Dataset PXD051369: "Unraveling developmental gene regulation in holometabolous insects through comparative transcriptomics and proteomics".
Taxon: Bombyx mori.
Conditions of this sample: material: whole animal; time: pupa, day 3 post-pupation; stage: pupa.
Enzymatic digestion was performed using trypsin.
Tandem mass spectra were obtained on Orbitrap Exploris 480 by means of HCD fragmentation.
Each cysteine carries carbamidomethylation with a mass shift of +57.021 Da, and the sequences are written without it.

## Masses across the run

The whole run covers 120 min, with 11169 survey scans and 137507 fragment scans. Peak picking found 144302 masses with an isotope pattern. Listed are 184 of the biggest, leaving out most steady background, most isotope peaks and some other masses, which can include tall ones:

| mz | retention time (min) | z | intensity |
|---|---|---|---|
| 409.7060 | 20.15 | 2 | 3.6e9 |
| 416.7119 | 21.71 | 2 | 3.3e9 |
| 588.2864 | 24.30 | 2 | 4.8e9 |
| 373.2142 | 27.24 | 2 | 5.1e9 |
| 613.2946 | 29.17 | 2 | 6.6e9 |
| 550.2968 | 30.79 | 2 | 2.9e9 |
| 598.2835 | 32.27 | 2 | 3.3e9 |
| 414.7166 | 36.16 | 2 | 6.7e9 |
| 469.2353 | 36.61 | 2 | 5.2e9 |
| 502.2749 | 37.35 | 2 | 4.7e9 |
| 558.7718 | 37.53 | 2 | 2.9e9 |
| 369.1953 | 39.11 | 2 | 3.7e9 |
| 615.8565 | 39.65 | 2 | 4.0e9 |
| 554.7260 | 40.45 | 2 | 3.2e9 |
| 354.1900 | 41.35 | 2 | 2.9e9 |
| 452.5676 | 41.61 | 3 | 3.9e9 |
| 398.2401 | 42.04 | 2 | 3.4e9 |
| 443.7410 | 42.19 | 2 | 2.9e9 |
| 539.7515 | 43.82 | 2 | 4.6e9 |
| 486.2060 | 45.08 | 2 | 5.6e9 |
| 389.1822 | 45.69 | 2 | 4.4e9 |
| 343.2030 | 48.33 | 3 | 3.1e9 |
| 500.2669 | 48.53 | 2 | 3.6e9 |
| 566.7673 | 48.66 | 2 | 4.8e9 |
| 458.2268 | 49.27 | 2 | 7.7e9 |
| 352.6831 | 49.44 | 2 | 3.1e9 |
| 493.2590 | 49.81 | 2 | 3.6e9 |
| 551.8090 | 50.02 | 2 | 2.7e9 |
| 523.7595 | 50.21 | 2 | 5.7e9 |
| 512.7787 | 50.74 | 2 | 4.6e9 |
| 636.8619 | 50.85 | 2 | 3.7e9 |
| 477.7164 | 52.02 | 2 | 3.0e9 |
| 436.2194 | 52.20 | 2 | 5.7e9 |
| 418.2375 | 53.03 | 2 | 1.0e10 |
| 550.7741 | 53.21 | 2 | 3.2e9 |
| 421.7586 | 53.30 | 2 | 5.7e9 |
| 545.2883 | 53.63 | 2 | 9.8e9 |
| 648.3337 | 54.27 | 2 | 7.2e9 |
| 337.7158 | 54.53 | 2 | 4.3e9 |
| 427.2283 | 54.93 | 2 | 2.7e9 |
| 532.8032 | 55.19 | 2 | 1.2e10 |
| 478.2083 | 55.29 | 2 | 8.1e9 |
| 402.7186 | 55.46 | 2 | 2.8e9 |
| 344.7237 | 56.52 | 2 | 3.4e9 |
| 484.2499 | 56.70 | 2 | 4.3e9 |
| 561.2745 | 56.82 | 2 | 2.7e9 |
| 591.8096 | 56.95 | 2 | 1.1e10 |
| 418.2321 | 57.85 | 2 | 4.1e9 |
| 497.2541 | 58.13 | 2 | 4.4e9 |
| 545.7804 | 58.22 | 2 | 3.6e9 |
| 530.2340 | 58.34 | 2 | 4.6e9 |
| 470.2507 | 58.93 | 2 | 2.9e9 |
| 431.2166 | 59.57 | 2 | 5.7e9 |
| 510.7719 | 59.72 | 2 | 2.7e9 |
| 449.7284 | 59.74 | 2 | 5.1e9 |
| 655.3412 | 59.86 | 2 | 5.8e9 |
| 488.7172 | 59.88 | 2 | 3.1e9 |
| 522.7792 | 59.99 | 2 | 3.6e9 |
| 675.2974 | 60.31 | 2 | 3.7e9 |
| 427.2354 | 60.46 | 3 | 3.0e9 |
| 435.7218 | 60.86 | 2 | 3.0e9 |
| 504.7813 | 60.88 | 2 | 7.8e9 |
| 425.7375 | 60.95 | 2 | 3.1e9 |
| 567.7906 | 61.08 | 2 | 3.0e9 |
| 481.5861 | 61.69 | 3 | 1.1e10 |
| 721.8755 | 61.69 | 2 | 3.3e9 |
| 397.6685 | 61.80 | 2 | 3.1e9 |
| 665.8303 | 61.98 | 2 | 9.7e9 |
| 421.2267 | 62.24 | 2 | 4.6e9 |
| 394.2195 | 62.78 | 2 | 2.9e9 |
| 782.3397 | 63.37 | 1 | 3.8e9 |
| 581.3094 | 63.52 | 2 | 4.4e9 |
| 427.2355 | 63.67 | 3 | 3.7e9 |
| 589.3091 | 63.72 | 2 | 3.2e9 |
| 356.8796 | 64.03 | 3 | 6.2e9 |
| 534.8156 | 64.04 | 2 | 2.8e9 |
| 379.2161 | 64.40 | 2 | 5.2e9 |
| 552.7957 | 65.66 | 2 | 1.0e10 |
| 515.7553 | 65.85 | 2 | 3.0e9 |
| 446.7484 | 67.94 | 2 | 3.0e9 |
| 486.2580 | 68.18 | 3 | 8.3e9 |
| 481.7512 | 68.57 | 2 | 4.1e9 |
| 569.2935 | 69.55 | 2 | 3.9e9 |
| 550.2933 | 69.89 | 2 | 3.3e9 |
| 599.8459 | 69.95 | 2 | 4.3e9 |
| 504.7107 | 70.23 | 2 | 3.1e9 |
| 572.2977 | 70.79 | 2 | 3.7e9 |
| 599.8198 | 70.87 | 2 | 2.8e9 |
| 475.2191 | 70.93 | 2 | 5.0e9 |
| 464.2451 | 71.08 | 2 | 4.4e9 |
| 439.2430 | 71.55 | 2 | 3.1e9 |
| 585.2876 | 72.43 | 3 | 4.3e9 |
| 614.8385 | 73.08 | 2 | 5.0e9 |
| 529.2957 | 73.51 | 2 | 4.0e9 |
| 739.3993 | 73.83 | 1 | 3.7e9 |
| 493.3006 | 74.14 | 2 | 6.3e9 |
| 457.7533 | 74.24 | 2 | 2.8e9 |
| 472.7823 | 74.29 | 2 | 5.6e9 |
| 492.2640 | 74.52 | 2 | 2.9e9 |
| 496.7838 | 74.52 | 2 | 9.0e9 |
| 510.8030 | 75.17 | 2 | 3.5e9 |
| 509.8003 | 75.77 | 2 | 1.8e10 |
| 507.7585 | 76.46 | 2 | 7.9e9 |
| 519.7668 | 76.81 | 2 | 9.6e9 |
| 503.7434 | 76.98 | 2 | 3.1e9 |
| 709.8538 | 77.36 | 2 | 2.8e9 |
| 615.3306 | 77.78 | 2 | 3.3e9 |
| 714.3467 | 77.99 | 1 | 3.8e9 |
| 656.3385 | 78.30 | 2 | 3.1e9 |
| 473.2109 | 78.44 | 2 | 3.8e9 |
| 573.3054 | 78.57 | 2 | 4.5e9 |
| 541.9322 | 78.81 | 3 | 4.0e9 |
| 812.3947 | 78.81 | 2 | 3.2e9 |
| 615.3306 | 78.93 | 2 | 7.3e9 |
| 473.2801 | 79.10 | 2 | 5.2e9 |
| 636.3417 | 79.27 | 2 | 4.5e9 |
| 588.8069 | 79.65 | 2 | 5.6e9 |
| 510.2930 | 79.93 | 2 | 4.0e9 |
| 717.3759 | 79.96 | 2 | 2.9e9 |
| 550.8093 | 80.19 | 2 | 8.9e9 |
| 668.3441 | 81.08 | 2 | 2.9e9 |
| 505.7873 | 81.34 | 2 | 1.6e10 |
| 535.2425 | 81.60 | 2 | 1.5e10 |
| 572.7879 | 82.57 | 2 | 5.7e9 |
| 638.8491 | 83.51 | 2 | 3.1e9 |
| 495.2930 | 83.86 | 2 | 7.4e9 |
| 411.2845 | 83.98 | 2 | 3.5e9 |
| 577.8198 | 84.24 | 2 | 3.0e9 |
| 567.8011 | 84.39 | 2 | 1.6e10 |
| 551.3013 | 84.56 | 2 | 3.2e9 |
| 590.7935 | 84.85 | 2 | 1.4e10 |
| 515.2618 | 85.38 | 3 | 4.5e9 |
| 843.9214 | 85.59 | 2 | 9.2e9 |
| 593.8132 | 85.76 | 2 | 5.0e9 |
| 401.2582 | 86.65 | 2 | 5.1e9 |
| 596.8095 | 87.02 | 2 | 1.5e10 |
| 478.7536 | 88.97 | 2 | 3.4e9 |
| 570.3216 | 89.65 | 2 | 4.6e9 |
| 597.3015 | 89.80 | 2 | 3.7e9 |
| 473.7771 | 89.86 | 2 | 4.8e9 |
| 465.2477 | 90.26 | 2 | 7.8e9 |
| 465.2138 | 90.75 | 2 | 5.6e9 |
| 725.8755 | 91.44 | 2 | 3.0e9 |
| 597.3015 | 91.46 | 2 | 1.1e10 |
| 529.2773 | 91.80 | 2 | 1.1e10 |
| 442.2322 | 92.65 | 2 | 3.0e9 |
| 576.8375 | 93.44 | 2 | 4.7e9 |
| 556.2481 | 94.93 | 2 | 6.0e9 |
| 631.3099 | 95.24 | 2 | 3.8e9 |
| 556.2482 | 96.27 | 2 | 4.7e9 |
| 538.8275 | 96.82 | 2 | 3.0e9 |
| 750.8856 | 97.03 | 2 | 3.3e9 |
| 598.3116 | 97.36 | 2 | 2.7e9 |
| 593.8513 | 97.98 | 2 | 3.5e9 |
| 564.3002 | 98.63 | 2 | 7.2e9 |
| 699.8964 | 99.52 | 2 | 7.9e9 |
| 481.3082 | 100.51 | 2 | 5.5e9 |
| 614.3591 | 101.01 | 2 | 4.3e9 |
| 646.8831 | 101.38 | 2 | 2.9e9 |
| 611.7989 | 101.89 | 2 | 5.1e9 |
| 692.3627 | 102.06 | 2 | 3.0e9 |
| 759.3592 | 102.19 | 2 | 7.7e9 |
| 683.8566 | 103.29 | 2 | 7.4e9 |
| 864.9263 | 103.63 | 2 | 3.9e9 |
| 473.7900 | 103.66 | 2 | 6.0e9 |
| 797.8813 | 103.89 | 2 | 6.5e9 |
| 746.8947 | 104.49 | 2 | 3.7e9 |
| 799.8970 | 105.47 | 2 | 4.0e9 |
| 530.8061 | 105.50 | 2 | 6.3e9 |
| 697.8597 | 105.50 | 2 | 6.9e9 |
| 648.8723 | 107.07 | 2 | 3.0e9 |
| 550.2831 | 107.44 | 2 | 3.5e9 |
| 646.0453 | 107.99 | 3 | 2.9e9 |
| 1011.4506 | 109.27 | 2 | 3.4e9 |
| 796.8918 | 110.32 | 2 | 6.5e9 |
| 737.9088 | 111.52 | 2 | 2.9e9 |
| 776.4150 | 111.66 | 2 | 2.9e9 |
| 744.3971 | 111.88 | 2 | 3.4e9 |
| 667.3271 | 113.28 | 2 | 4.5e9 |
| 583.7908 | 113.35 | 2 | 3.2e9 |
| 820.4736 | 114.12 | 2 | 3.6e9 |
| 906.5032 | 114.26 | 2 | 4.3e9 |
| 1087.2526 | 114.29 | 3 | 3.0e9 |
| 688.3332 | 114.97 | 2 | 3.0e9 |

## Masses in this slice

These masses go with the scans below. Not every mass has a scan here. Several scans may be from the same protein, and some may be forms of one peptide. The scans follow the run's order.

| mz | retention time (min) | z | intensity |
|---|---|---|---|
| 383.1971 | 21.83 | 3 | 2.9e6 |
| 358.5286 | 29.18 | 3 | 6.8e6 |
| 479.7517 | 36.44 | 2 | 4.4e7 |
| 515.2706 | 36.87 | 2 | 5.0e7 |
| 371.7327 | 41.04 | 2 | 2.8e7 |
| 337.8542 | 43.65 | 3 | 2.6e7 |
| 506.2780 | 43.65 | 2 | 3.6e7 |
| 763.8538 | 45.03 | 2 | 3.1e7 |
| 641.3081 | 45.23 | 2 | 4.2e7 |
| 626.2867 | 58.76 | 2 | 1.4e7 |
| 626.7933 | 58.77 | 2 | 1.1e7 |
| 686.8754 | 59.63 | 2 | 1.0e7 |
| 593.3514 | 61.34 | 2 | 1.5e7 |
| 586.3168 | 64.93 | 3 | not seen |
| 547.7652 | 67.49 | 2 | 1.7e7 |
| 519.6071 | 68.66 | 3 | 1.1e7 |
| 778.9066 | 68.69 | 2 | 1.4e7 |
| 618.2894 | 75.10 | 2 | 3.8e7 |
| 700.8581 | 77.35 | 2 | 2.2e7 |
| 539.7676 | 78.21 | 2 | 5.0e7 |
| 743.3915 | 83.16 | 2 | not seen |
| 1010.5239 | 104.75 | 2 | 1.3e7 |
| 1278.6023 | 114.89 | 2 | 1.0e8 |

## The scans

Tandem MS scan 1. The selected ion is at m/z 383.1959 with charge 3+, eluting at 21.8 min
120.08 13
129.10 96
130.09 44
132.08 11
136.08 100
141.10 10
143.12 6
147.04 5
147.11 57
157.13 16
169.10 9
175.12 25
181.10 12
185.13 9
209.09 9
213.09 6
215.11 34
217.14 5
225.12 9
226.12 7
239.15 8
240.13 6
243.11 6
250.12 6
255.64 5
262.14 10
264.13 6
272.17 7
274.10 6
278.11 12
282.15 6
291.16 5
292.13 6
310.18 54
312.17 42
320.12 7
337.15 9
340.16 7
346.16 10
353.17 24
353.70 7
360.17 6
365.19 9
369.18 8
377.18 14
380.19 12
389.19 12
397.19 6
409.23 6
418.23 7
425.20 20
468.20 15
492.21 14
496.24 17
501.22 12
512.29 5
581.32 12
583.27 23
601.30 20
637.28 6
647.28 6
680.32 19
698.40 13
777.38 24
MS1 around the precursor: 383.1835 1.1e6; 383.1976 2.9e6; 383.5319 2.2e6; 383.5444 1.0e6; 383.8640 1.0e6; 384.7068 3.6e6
Peptide call: NQKPPSADYK
Conf.: very high, 99%
Source protein: Microtubule-actin cross-linking factor 1 (A0A8R2M5C6)
Fragment matches: 129.10 y1-H2O; 130.09 y1-NH3; 136.08 imm(Y); 147.11 y1; 215.11 a2; 226.12 b4-NH3++; 243.11 b2; 264.13 internal PPS-H2O; 274.10 internal SAD; 282.15 internal PPS; 310.18 y2; 380.19 y7-H2O++; 389.19 y7++; 425.20 y3; 496.24 y4; 583.27 y5; 680.32 y6; 777.38 y7

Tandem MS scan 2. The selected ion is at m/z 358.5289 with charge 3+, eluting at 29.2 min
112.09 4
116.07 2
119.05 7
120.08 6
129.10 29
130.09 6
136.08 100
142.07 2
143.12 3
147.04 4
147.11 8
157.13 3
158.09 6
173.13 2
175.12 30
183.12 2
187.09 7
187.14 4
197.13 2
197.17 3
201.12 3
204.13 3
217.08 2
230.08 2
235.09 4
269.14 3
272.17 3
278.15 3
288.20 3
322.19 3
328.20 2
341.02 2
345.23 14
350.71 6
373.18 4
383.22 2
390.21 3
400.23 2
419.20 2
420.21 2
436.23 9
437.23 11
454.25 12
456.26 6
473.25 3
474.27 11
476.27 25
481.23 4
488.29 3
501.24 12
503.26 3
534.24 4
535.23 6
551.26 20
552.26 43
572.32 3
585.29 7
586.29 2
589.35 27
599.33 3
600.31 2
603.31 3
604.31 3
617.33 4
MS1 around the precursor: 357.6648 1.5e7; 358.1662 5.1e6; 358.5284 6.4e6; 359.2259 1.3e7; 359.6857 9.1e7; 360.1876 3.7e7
Peptide call: TRDQVEGLR
Conf.: high, 95%
Source protein: Microtubule-actin cross-linking factor 1 (A0A8R2M5C6)
Fragment matches: 112.09 imm(R-NH3); 158.09 y1-NH3; 175.12 y1; 288.20 y2; 328.20 y3-NH3; 345.23 y3; 373.18 b3; 456.26 y4-H2O; 473.25 a4; 474.27 y4; 501.24 b4; 572.32 a5; 600.31 b5

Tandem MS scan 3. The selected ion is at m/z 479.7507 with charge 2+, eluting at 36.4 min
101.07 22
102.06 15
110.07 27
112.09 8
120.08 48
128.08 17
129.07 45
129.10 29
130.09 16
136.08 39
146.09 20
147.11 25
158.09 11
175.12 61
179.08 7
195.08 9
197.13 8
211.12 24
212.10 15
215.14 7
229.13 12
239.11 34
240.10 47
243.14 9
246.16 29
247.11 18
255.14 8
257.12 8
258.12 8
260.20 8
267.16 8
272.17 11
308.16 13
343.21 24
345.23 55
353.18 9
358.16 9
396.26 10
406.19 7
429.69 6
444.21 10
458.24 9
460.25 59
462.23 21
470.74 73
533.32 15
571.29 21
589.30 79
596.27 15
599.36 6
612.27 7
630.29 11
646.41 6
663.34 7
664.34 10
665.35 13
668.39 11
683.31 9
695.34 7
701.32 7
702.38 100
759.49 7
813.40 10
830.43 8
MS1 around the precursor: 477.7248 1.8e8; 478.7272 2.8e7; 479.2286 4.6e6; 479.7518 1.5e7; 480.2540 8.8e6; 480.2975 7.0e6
Peptide call: QQLEDVAR
Conf.: very high, 99%
Source protein: Microtubule-actin cross-linking factor 1 (A0A8R2M5C6)
Fragment matches: 101.07 a1; 102.06 imm(E); 112.09 imm(R-NH3); 158.09 y1-NH3; 175.12 y1; 215.14 internal LE-CO; 229.13 a2; 239.11 b2-H2O; 240.10 b2-NH3; 243.14 internal LE; 246.16 y2; 257.12 b2; 345.23 y3; 353.18 b3-NH3; 358.16 internal LED; 460.25 y4; 470.74 p-H2O++; 571.29 y5-H2O; 589.30 y5; 596.27 b5-H2O; 695.34 b6-H2O; 702.38 y6; 830.43 y7

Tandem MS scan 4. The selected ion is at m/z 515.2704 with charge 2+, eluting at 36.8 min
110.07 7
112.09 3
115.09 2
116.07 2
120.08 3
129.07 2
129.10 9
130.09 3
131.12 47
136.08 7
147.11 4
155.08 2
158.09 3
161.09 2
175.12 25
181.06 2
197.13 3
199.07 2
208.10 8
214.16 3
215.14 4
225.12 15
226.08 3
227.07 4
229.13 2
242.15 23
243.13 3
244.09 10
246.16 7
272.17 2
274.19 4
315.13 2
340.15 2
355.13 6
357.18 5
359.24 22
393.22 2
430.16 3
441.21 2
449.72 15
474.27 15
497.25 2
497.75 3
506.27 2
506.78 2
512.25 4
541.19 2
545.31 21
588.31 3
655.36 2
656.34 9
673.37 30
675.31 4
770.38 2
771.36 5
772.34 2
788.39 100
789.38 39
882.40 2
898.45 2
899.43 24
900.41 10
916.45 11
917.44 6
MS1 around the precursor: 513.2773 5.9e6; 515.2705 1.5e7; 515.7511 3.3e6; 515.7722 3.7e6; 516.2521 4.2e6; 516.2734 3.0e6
Peptide call: LQDQADLAR
Conf.: very high, 99%
Source protein: Microtubule-actin cross-linking factor 1 (A0A8R2M5C6)
Fragment matches: 112.09 imm(R-NH3); 158.09 y1-NH3; 175.12 y1; 214.16 a2; 225.12 b2-NH3; 229.13 y2-NH3; 242.15 b2; 244.09 internal QD; 246.16 y2; 315.13 internal DQA; 340.15 b3-NH3; 357.18 b3; 359.24 y3; 430.16 internal DQAD; 449.72 y8-H2O++; 474.27 y4; 506.27 p-H2O++; 545.31 y5; 655.36 y6-H2O; 656.34 y6-NH3; 673.37 y6; 770.38 y7-H2O; 771.36 y7-NH3; 788.39 y7; 898.45 y8-H2O; 899.43 y8-NH3; 916.45 y8

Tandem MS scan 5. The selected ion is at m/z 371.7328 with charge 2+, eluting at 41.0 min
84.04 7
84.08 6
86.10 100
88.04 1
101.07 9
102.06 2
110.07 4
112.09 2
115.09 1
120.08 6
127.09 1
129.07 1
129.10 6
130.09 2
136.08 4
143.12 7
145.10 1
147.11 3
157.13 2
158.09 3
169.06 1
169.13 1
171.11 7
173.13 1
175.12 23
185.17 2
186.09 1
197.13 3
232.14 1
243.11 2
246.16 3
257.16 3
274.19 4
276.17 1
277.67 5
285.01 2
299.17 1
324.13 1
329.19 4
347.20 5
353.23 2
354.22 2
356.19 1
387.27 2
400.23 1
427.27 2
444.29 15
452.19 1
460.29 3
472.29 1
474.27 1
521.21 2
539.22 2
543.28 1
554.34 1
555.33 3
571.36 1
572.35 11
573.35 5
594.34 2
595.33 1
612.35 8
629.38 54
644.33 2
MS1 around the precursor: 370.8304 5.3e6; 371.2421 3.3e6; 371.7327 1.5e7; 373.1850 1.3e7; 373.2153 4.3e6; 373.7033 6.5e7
Peptide call: IGQGLVR
Conf.: high, 90%
Source protein: Microtubule-actin cross-linking factor 1 (A0A8R2M5C6)
Fragment matches: 84.04 imm(Q-NH3); 86.10 imm(L/I); 101.07 imm(Q); 112.09 imm(R-NH3); 143.12 a2; 158.09 y1-NH3; 171.11 b2; 175.12 y1; 186.09 internal GQ; 243.11 internal GQG; 257.16 y2-NH3; 274.19 y2; 299.17 b3; 356.19 b4; 387.27 y3; 427.27 y4-NH3; 444.29 y4; 555.33 y5-NH3; 572.35 y5; 612.35 y6-NH3; 629.38 y6

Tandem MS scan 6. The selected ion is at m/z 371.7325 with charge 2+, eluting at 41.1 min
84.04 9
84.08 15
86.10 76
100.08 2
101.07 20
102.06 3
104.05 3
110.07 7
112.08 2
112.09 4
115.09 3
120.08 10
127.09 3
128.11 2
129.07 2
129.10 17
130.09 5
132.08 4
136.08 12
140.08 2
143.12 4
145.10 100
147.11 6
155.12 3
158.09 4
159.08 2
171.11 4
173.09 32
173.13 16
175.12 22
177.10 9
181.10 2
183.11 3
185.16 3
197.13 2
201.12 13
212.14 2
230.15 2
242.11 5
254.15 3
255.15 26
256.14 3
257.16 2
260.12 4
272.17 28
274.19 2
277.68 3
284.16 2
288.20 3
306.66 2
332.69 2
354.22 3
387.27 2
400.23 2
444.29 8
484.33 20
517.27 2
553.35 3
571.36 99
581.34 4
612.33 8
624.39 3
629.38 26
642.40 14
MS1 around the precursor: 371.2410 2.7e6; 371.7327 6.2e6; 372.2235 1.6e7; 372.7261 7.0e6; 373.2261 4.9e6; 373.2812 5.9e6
Same precursor as scan 5 and at about the same time. Recurring here: scan 5's b2, y1, y2, y3, y4 and y6.
Peptide call: IGQGLVR
Conf.: high, 90%
Source protein: Microtubule-actin cross-linking factor 1 (A0A8R2M5C6)
Fragment matches: 84.04 imm(Q-NH3); 86.10 imm(L/I); 101.07 imm(Q); 112.09 imm(R-NH3); 143.12 a2; 158.09 y1-NH3; 171.11 b2; 175.12 y1; 257.16 y2-NH3; 274.19 y2; 387.27 y3; 444.29 y4; 629.38 y6

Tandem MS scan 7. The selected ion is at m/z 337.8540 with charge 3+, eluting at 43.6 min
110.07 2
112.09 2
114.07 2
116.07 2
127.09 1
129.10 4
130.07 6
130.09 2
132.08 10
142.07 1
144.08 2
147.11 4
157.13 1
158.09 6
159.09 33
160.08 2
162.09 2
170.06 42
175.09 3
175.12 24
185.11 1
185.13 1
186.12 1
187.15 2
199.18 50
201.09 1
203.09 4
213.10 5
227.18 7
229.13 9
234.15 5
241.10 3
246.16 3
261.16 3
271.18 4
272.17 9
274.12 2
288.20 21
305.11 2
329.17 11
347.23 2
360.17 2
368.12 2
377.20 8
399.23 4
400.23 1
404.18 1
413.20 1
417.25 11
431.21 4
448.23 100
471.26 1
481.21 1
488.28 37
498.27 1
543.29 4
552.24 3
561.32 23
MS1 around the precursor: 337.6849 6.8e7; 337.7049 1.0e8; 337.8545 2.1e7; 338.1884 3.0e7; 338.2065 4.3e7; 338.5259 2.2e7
Peptide call: ALHDDILSK
Conf.: high, 90%
Source protein: Microtubule-actin cross-linking factor 1 (A0A8R2M5C6)
Fragment matches: 110.07 imm(H); 129.10 y1-H2O; 130.09 y1-NH3; 147.11 y1; 157.13 a2; 185.13 b2; 234.15 y2; 347.23 y3; 552.24 b5

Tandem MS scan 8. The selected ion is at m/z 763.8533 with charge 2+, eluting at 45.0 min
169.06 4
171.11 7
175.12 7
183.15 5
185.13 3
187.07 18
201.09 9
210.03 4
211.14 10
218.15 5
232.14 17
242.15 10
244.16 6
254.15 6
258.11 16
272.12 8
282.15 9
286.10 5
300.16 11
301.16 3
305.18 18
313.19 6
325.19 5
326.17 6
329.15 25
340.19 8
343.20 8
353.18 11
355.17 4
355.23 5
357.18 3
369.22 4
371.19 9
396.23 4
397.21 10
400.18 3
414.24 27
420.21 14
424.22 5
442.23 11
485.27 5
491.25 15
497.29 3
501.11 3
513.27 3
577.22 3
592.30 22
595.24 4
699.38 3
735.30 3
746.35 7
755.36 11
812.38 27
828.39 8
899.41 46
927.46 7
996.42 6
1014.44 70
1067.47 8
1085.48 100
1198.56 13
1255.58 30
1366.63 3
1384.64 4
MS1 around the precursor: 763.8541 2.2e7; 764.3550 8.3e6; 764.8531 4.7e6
Peptide call: AAEGLADSGYTADSAK
Conf.: very high, 99%
Source protein: Microtubule-actin cross-linking factor 1 (A0A8R2M5C6)
Fragment matches: 169.06 internal EG-H2O; 171.11 internal GL; 185.13 internal LA; 187.07 internal EG; 201.09 internal AE; 218.15 y2; 242.15 internal GLA; 258.11 internal AEG; 272.12 b3; 282.15 internal EGL-H2O; 300.16 internal EGL; 305.18 y3; 329.15 b4; 371.19 internal AEGL; 414.24 a5; 420.21 y4; 424.22 b5-H2O; 442.23 b5; 485.27 a6; 491.25 y5; 513.27 b6; 592.30 y6; 755.36 y7; 812.38 y8; 899.41 y9; 996.42 y10-H2O; 1014.44 y10; 1067.47 y11-H2O; 1085.48 y11; 1198.56 y12; 1255.58 y13; 1384.64 y14

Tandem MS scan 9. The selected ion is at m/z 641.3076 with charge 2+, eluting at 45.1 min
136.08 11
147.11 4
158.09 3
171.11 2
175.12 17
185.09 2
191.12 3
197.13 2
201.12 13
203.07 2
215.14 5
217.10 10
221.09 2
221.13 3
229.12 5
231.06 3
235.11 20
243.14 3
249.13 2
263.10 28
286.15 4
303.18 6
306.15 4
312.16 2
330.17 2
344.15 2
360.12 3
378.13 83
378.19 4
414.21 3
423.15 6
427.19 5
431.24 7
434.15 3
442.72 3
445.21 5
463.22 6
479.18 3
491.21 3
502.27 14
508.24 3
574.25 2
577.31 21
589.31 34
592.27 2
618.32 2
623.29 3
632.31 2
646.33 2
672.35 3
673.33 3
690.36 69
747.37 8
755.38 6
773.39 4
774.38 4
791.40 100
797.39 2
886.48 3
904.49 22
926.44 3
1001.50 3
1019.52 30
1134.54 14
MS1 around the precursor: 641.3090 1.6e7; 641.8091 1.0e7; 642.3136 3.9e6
Peptide call: FDDLTTSAQQR
Conf.: very high, 99%
Source protein: Microtubule-actin cross-linking factor 1 (A0A8R2M5C6)
Fragment matches: 158.09 y1-NH3; 175.12 y1; 197.13 internal LT-H2O; 201.12 internal DL-CO; 203.07 internal DD-CO; 215.14 internal LT; 229.12 internal DL; 231.06 internal DD; 235.11 a2; 263.10 b2; 286.15 y2-NH3; 303.18 y2; 344.15 internal DDL; 360.12 b3-H2O; 378.13 b3; 414.21 y3-NH3; 431.24 y3; 463.22 a4; 491.21 b4; 502.27 y4; 574.25 b5-H2O; 589.31 y5; 592.27 b5; 632.31 p-H2O++; 672.35 y6-H2O; 673.33 y6-NH3; 690.36 y6; 773.39 y7-H2O; 774.38 y7-NH3; 791.40 y7; 886.48 y8-H2O; 904.49 y8; 1001.50 y9-H2O; 1019.52 y9; 1134.54 y10

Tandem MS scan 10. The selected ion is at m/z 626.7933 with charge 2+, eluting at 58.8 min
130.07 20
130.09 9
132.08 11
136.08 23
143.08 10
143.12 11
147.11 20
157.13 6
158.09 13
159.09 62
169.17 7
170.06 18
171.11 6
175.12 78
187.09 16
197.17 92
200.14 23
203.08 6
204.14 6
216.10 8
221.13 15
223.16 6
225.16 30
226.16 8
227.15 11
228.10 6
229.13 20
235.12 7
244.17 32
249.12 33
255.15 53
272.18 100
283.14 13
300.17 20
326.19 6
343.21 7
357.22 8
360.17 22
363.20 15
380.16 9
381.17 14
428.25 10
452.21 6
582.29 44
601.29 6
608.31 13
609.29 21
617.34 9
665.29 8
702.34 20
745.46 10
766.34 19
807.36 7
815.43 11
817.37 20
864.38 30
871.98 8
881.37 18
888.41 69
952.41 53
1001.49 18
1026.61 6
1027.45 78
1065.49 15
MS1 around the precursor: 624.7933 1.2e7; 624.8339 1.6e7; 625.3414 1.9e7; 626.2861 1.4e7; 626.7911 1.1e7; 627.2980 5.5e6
Peptide call: WLADTEDM[Oxidation]VR with an M+1 precursor
Conf.: very high, 99%
Source protein: Microtubule-actin cross-linking factor 1 (A0A8R2M5C6)
Fragment matches: 158.09 y1-NH3; 159.09 imm(W); 175.12 y1; 272.18 a2; 300.17 b2; 357.22 y3-CH4SO; 665.29 y5; 702.34 y6-CH4SO; 766.34 y6; 817.37 y7-CH4SO; 881.37 y7; 888.41 y8-CH4SO; 952.41 y8; 1001.49 y9-CH4SO; 1065.49 y9

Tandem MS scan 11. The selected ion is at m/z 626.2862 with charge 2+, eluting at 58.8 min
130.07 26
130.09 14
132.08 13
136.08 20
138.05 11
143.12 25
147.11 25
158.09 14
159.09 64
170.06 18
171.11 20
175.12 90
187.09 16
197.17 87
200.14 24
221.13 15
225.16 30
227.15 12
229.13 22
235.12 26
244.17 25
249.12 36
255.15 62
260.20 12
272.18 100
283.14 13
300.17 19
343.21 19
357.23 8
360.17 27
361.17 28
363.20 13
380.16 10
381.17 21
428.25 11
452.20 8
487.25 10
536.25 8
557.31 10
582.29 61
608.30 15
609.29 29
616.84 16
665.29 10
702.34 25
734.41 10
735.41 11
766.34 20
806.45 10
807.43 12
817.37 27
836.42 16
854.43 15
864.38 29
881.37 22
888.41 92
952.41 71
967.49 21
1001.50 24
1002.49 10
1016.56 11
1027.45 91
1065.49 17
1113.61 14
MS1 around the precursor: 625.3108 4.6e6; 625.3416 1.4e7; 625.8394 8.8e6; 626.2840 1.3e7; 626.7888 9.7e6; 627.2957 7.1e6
Peptide call: WLADTEDM[Oxidation]VR
Conf.: very high, 99%
Source protein: Microtubule-actin cross-linking factor 1 (A0A8R2M5C6)
Fragment matches: 158.09 y1-NH3; 159.09 imm(W); 175.12 y1; 272.18 a2; 300.17 b2; 357.23 y3-CH4SO; 536.25 y4; 665.29 y5; 702.34 y6-CH4SO; 766.34 y6; 817.37 y7-CH4SO; 881.37 y7; 888.41 y8-CH4SO; 952.41 y8; 1001.50 y9-CH4SO; 1065.49 y9

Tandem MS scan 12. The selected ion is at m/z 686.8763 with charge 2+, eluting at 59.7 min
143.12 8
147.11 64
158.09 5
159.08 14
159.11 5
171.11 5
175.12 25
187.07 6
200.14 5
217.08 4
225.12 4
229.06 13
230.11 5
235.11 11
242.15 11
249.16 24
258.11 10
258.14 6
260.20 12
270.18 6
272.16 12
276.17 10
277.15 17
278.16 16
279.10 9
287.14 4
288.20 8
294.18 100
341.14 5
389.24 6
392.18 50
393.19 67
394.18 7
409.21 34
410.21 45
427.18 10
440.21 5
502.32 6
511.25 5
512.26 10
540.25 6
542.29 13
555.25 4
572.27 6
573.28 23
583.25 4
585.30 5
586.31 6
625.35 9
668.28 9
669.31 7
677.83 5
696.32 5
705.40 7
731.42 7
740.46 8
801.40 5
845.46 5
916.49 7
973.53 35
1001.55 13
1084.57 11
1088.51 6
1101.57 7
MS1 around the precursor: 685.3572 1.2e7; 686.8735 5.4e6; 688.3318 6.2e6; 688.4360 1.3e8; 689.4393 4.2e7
Peptide call: SALQGANTQLLEK
Conf.: very high, 99%
Source protein: Microtubule-actin cross-linking factor 1 (A0A8R2M5C6)
Fragment matches: 147.11 y1; 159.08 b2; 258.14 y2-H2O; 272.16 b3; 287.14 internal ANT; 389.24 y3; 440.21 b5-NH3; 502.32 y4; 511.25 b6-NH3; 542.29 y10-H2O++; 731.42 y6; 845.46 y7; 973.53 y9; 1084.57 y10-NH3

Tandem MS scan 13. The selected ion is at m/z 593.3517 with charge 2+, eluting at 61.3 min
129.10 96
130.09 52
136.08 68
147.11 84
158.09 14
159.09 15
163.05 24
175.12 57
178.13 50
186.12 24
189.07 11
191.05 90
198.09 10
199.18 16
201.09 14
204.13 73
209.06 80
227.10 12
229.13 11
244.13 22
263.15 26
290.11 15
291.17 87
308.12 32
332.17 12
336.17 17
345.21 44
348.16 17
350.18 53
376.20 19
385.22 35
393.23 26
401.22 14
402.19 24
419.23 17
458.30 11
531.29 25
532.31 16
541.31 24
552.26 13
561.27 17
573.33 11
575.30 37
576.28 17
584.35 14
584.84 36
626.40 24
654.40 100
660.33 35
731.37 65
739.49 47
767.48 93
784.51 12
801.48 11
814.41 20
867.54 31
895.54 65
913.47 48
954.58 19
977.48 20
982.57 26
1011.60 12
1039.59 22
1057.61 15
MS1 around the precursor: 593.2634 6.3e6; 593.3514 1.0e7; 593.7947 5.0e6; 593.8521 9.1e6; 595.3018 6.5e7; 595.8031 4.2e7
Peptide call: RLDVGLLQSGK
Conf.: very high, 99%
Source protein: Microtubule-actin cross-linking factor 1 (A0A8R2M5C6)
Fragment matches: 129.10 y1-H2O; 130.09 y1-NH3; 147.11 y1; 186.12 y2-H2O; 204.13 y2; 291.17 y3; 385.22 b3; 401.22 y4-H2O; 419.23 y4; 532.31 y5; 541.31 b5; 584.35 p-H2O++; 584.84 p-NH3++; 626.40 a6; 654.40 b6; 767.48 b7; 801.48 y8; 867.54 a8; 895.54 b8; 954.58 a9; 982.57 b9; 1011.60 a10; 1039.59 b10

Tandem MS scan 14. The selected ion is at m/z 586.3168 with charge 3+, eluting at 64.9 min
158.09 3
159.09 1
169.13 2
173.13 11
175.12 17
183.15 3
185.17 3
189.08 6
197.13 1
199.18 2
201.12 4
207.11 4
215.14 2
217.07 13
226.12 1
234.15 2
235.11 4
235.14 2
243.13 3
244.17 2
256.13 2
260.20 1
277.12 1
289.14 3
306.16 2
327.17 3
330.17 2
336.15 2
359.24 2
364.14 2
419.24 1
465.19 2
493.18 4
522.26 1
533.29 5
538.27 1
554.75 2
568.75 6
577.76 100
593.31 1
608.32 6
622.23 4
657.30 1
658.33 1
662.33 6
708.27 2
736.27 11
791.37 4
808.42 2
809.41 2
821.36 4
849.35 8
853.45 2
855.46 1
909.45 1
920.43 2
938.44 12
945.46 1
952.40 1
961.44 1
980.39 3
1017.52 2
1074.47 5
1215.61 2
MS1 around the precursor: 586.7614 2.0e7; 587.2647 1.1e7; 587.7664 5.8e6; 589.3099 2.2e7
Peptide call: SLELVPTDEEKIQQK
Conf.: very low, 30%
Source protein: Microtubule-actin cross-linking factor 1 (A0A8R2M5C6), if the peptide is right
Fragment matches: 173.13 a2; 201.12 b2; 330.17 b3; 608.32 y10++; 855.46 b8; 1017.52 y8; 1215.61 y10

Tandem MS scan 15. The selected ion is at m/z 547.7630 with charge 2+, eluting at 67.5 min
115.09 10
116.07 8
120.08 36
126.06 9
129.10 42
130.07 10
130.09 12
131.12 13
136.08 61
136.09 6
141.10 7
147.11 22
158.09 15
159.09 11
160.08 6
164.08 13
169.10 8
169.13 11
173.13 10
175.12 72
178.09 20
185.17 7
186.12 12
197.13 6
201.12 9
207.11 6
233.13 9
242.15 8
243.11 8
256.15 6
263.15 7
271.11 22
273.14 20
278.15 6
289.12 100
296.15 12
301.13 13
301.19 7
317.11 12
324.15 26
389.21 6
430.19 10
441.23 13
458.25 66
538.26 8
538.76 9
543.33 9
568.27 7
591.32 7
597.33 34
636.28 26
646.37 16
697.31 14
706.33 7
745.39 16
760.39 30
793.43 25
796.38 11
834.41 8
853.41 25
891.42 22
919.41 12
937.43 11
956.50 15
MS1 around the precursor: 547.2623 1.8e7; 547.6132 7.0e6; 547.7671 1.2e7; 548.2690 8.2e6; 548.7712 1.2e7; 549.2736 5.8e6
Peptide call: M[Oxidation]LDLEQAMK
Conf.: high, 90%
Source protein: Microtubule-actin cross-linking factor 1 (A0A8R2M5C6)
Fragment matches: 129.10 y1-H2O; 130.09 y1-NH3; 147.11 y1; 197.13 b2-CH4SO; 233.13 a2; 243.11 b2-H2O; 278.15 y2; 538.76 p-H2O++; 834.41 y7

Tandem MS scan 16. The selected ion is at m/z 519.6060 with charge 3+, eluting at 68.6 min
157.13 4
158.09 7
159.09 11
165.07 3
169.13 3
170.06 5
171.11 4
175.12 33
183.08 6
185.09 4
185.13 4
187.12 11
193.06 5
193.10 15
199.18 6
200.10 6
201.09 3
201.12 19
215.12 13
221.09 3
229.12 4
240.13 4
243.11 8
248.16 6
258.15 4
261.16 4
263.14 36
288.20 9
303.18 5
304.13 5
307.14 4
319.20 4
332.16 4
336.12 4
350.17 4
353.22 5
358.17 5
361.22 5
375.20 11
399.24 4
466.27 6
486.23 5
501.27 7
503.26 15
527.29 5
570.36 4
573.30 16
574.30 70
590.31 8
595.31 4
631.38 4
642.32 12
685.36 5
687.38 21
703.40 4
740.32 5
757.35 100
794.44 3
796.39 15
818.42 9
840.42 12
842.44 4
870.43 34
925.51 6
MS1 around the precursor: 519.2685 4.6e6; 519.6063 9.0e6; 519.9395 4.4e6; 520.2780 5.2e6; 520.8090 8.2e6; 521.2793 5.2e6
Peptide call: RLEGADDLIAQAER
Conf.: very high, 99%
Source protein: Microtubule-actin cross-linking factor 1 (A0A8R2M5C6)
Fragment matches: 157.13 internal IA-CO; 158.09 y1-NH3; 175.12 y1; 183.08 internal AE-H2O; 185.13 internal IA; 200.10 internal AQ; 201.09 internal AE; 201.12 internal DL-CO; 229.12 internal DL; 358.17 y3-NH3; 375.20 y3; 399.24 b3; 486.23 y4-NH3; 503.26 y4; 527.29 b5; 574.30 y5; 642.32 b6; 687.38 y6; 740.32 b7-NH3; 757.35 b7; 842.44 a8; 870.43 b8
Probably co-isolated: GYDIMNVAR, charge 2, m/z 519.75; its peaks: 221.09 b2; 336.12 b3; 590.31 y5; 703.40 y6; 818.42 y7

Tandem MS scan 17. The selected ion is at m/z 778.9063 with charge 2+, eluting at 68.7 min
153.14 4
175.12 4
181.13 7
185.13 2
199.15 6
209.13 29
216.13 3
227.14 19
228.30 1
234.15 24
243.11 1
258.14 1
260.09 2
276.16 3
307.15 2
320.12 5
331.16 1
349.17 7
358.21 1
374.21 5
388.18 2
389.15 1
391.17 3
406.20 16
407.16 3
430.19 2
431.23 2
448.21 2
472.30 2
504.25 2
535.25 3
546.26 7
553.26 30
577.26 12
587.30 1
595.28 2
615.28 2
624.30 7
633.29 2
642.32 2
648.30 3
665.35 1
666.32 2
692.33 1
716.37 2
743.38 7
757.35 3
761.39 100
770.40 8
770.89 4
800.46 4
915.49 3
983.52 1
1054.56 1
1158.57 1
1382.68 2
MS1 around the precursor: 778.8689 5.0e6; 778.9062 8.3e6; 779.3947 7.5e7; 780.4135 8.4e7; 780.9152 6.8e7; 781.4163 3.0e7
The same neutral mass as scan 16, at another charge and at about the same time. Recurring here: that scan's b6, b7 and y1.
Peptide call: RLEGADDLIAQAER
Conf.: high, 90%
Source protein: Microtubule-actin cross-linking factor 1 (A0A8R2M5C6)
Fragment matches: 175.12 y1; 624.30 b6-H2O; 642.32 b6; 692.33 y13-NH3++; 757.35 b7; 770.40 p-NH3++; 800.46 y7; 915.49 y8; 983.52 b9; 1054.56 b10; 1158.57 y11; 1382.68 b13

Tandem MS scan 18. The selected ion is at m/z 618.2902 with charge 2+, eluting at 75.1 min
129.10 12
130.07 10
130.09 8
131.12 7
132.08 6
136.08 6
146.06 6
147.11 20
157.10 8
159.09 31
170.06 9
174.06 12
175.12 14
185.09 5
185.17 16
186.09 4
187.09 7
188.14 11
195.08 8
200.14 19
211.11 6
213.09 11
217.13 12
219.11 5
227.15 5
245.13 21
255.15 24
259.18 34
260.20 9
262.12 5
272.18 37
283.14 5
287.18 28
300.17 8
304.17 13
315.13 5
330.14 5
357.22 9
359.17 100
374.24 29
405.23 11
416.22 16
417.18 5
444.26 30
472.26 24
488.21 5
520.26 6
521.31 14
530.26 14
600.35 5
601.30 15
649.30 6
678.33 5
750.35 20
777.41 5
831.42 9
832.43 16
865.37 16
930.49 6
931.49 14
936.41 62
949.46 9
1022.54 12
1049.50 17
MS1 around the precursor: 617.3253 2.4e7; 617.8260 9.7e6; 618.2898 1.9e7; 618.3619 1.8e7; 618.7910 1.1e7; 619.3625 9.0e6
Relative to scan 11, the neutral mass is about 15.99 Da lighter. The peaks in common include that scan's b2 and y1. Shifted by that mass: that scan's y4 to 520.26, y5 to 649.30, y6 to 750.35, y7 to 865.37, y8 to 936.41.
Peptide call: WLADTEDMVR
Conf.: very high, 99%
Source protein: Microtubule-actin cross-linking factor 1 (A0A8R2M5C6)
Fragment matches: 159.09 imm(W); 175.12 y1; 272.18 a2; 300.17 b2; 405.23 y3; 520.26 y4; 649.30 y5; 750.35 y6; 865.37 y7; 936.41 y8; 1049.50 y9

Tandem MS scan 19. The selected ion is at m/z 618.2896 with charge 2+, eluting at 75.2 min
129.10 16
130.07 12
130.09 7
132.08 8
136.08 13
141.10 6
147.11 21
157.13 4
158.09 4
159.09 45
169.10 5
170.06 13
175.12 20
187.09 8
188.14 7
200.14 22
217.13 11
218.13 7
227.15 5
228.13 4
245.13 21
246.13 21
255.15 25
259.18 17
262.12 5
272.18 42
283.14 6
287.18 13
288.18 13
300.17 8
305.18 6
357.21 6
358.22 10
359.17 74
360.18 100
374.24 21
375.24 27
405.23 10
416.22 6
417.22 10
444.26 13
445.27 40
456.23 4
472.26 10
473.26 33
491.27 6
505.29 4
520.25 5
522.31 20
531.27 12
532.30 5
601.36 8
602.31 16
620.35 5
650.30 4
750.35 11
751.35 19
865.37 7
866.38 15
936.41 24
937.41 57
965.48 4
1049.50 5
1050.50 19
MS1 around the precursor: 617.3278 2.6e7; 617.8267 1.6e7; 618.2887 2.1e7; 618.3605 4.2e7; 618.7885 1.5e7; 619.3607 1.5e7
Same precursor as scan 18 and at about the same time. Recurring here: scan 18's b2, y1, y3, y4, y6, y7, y8 and y9.
Peptide call: WLADTEDMVR
Conf.: very high, 99%
Source protein: Microtubule-actin cross-linking factor 1 (A0A8R2M5C6)
Fragment matches: 158.09 y1-NH3; 159.09 imm(W); 175.12 y1; 272.18 a2; 300.17 b2; 405.23 y3; 520.25 y4; 750.35 y6; 865.37 y7; 936.41 y8; 1049.50 y9

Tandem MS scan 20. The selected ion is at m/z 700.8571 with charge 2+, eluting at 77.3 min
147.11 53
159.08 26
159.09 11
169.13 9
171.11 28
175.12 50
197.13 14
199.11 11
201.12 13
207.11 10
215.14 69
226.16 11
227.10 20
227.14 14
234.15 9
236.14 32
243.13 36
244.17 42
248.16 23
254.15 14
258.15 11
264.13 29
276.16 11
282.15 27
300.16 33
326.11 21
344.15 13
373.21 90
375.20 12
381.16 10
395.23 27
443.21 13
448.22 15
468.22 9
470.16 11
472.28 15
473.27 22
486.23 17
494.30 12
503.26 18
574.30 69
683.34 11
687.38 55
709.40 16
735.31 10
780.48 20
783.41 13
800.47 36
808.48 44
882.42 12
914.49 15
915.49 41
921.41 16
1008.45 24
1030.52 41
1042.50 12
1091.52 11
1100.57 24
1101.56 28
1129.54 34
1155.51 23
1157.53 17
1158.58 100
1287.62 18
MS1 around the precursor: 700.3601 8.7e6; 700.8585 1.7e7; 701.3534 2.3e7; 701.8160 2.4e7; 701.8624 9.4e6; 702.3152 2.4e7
Compared with scan 16, this peptide measures about 156.10 Da lighter. Shared peaks include scan 16's y1, y3, y4, y5 and y6. Moved by the same mass: scan 16's b3 to 243.13 (b2 here).
Peptide call: LEGADDLIAQAER
Conf.: very high, 99%
Source protein: Microtubule-actin cross-linking factor 1 (A0A8R2M5C6)
Fragment matches: 175.12 y1; 215.14 a2; 243.13 b2; 282.15 b3-H2O; 300.16 b3; 344.15 internal DDL; 375.20 y3; 486.23 y4-NH3; 503.26 y4; 574.30 y5; 687.38 y6; 800.47 y7; 915.49 y8; 1030.52 y9; 1101.56 y10; 1158.58 y11; 1287.62 y12
Probably co-isolated: IDRPAGVVHFSLNMDASDR, charge 3, m/z 700.68; its peaks: 448.22 y4; 709.40 b7; 921.41 y8; 1008.45 y9; 1155.51 y10

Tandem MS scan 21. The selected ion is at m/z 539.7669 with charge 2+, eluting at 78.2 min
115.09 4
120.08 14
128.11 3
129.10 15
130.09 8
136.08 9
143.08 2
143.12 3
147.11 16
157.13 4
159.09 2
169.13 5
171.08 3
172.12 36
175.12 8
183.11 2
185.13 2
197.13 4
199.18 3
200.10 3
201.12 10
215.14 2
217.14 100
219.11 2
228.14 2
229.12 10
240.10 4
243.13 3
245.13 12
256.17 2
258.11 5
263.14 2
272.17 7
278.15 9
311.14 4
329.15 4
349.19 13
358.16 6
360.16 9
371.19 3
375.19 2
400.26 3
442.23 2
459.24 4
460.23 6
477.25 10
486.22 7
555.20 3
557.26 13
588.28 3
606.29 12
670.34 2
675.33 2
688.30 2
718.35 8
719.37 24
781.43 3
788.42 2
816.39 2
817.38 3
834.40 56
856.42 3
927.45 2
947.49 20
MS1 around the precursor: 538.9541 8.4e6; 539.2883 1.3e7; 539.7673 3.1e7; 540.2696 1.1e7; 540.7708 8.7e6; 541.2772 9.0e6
Relative to scan 15, the neutral mass is about 15.99 Da lighter. The peaks in common include that scan's y1, y2 and y7.
Peptide call: MLDLEQAMK
Conf.: very high, 99%
Source protein: Microtubule-actin cross-linking factor 1 (A0A8R2M5C6)
Fragment matches: 129.10 y1-H2O; 130.09 y1-NH3; 147.11 y1; 200.10 internal QA; 201.12 internal LD-CO; 215.14 internal LE-CO; 217.14 a2; 229.12 internal LD; 240.10 internal EQ-H2O; 243.13 internal LE; 245.13 b2; 258.11 internal EQ; 278.15 y2; 311.14 internal EQA-H2O; 329.15 internal EQA; 349.19 y3; 358.16 internal DLE; 360.16 b3; 371.19 internal LEQ; 442.23 internal LEQA; 459.24 y4-H2O; 460.23 y4-NH3; 477.25 y4; 486.22 internal DLEQ; 588.28 y5-H2O; 606.29 y5; 719.37 y6; 816.39 y7-H2O; 817.38 y7-NH3; 834.40 y7; 947.49 y8

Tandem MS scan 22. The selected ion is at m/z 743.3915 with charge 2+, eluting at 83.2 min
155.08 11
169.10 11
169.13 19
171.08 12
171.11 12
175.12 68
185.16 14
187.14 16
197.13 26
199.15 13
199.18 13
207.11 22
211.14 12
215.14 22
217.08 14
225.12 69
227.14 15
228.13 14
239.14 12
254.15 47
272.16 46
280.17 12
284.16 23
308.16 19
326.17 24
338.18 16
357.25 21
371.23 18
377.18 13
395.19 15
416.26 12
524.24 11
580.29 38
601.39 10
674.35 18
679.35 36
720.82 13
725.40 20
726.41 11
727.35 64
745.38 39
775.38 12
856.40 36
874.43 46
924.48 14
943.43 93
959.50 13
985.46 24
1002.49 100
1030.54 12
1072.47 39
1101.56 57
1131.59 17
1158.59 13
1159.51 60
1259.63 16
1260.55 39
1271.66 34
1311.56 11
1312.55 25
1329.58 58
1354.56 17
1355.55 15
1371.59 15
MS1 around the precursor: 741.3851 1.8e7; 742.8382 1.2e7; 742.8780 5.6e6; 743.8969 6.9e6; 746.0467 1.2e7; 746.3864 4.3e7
Peptide call: [Acetyl]-LAGATAALTHFQDK
Conf.: very low, 30%
Source protein: Microtubule-actin cross-linking factor 1 (A0A8R2M5C6), if the peptide is right
Fragment matches: 199.15 a2; 227.14 b2; 284.16 b3; 775.38 y6; 959.50 y8; 1030.54 y9; 1131.59 y10; 1259.63 y12

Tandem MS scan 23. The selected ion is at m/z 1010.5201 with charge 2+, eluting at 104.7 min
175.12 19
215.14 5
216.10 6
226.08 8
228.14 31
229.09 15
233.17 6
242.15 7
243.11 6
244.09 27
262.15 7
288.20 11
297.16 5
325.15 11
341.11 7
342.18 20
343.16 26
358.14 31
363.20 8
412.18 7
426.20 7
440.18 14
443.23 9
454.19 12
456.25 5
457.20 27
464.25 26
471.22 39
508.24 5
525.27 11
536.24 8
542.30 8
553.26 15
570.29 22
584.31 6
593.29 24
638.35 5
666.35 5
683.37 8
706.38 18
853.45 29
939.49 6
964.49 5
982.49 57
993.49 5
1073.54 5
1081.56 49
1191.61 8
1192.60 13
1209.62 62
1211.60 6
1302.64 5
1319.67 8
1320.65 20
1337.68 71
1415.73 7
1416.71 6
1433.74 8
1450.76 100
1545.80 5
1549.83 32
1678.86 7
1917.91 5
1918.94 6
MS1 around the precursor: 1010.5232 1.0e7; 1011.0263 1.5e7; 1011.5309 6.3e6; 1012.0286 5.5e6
Peptide call: INNEVLQQVEFLETTSR
Conf.: very high, 99%
Source protein: Microtubule-actin cross-linking factor 1 (A0A8R2M5C6)
Fragment matches: 175.12 y1; 216.10 internal NE-CO; 226.08 internal NE-H2O; 228.14 b2; 229.09 internal NN; 242.15 internal LQ; 244.09 internal NE; 262.15 y2; 325.15 b3-NH3; 342.18 b3; 343.16 internal NEV; 358.14 internal NNE; 363.20 y3; 443.23 a4; 454.19 b4-NH3; 456.25 internal NEVL; 457.20 internal NNEV; 464.25 y4; 471.22 b4; 542.30 a5; 553.26 b5-NH3; 570.29 b5; 593.29 y5; 683.37 b6; 706.38 y6; 853.45 y7; 939.49 b8; 982.49 y8; 1081.56 y9; 1191.61 y10-H2O; 1192.60 y10-NH3; 1209.62 y10; 1319.67 y11-H2O; 1320.65 y11-NH3; 1337.68 y11; 1433.74 y12-NH3; 1450.76 y12; 1549.83 y13; 1678.86 y14

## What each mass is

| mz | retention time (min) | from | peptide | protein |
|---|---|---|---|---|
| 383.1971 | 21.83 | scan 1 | NQKPPSADYK | Microtubule-actin cross-linking factor 1 (A0A8R2M5C6) |
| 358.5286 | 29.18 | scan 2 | TRDQVEGLR | Microtubule-actin cross-linking factor 1 (A0A8R2M5C6) |
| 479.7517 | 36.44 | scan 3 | QQLEDVAR | Microtubule-actin cross-linking factor 1 (A0A8R2M5C6) |
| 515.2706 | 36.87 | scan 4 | LQDQADLAR | Microtubule-actin cross-linking factor 1 (A0A8R2M5C6) |
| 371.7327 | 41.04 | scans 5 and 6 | IGQGLVR | Microtubule-actin cross-linking factor 1 (A0A8R2M5C6) |
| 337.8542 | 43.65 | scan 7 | ALHDDILSK | Microtubule-actin cross-linking factor 1 (A0A8R2M5C6) |
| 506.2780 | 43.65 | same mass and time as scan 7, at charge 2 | ALHDDILSK | Microtubule-actin cross-linking factor 1 (A0A8R2M5C6) |
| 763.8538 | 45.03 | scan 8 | AAEGLADSGYTADSAK | Microtubule-actin cross-linking factor 1 (A0A8R2M5C6) |
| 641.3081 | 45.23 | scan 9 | FDDLTTSAQQR | Microtubule-actin cross-linking factor 1 (A0A8R2M5C6) |
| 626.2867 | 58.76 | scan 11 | WLADTEDM[Oxidation]VR | Microtubule-actin cross-linking factor 1 (A0A8R2M5C6) |
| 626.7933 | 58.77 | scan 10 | WLADTEDM[Oxidation]VR with an M+1 precursor | Microtubule-actin cross-linking factor 1 (A0A8R2M5C6) |
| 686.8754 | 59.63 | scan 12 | SALQGANTQLLEK | Microtubule-actin cross-linking factor 1 (A0A8R2M5C6) |
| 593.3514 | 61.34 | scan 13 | RLDVGLLQSGK | Microtubule-actin cross-linking factor 1 (A0A8R2M5C6) |
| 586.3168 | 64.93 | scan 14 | SLELVPTDEEKIQQK (only a guess) | Microtubule-actin cross-linking factor 1 (A0A8R2M5C6), if the peptide is right |
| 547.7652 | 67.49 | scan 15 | M[Oxidation]LDLEQAMK | Microtubule-actin cross-linking factor 1 (A0A8R2M5C6) |
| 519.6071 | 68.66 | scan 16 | RLEGADDLIAQAER | Microtubule-actin cross-linking factor 1 (A0A8R2M5C6) |
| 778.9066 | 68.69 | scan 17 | RLEGADDLIAQAER | Microtubule-actin cross-linking factor 1 (A0A8R2M5C6) |
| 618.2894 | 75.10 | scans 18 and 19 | WLADTEDMVR | Microtubule-actin cross-linking factor 1 (A0A8R2M5C6) |
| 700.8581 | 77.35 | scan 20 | LEGADDLIAQAER | Microtubule-actin cross-linking factor 1 (A0A8R2M5C6) |
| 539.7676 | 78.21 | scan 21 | MLDLEQAMK | Microtubule-actin cross-linking factor 1 (A0A8R2M5C6) |
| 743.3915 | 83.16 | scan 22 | [Acetyl]-LAGATAALTHFQDK (only a guess) | Microtubule-actin cross-linking factor 1 (A0A8R2M5C6), if the peptide is right |
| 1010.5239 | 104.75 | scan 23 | INNEVLQQVEFLETTSR | Microtubule-actin cross-linking factor 1 (A0A8R2M5C6) |
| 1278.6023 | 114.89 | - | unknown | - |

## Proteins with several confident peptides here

- Scans 1, 2, 3, 4, 5, 6, 7, 8, 9, 10, 11, 12, 13, 15, 16, 17, 18, 19, 20, 21 and 23: 15 peptides of Microtubule-actin cross-linking factor 1 (A0A8R2M5C6). These scans cover residues 6735-6751, 6847-6855, 6901-6908, 6912-6950, 7036-7055, 7077-7087, 7098-7117, 7173-7192 and 7237-7245 of its 9504 residues. Scans 14 and 22 may belong here too.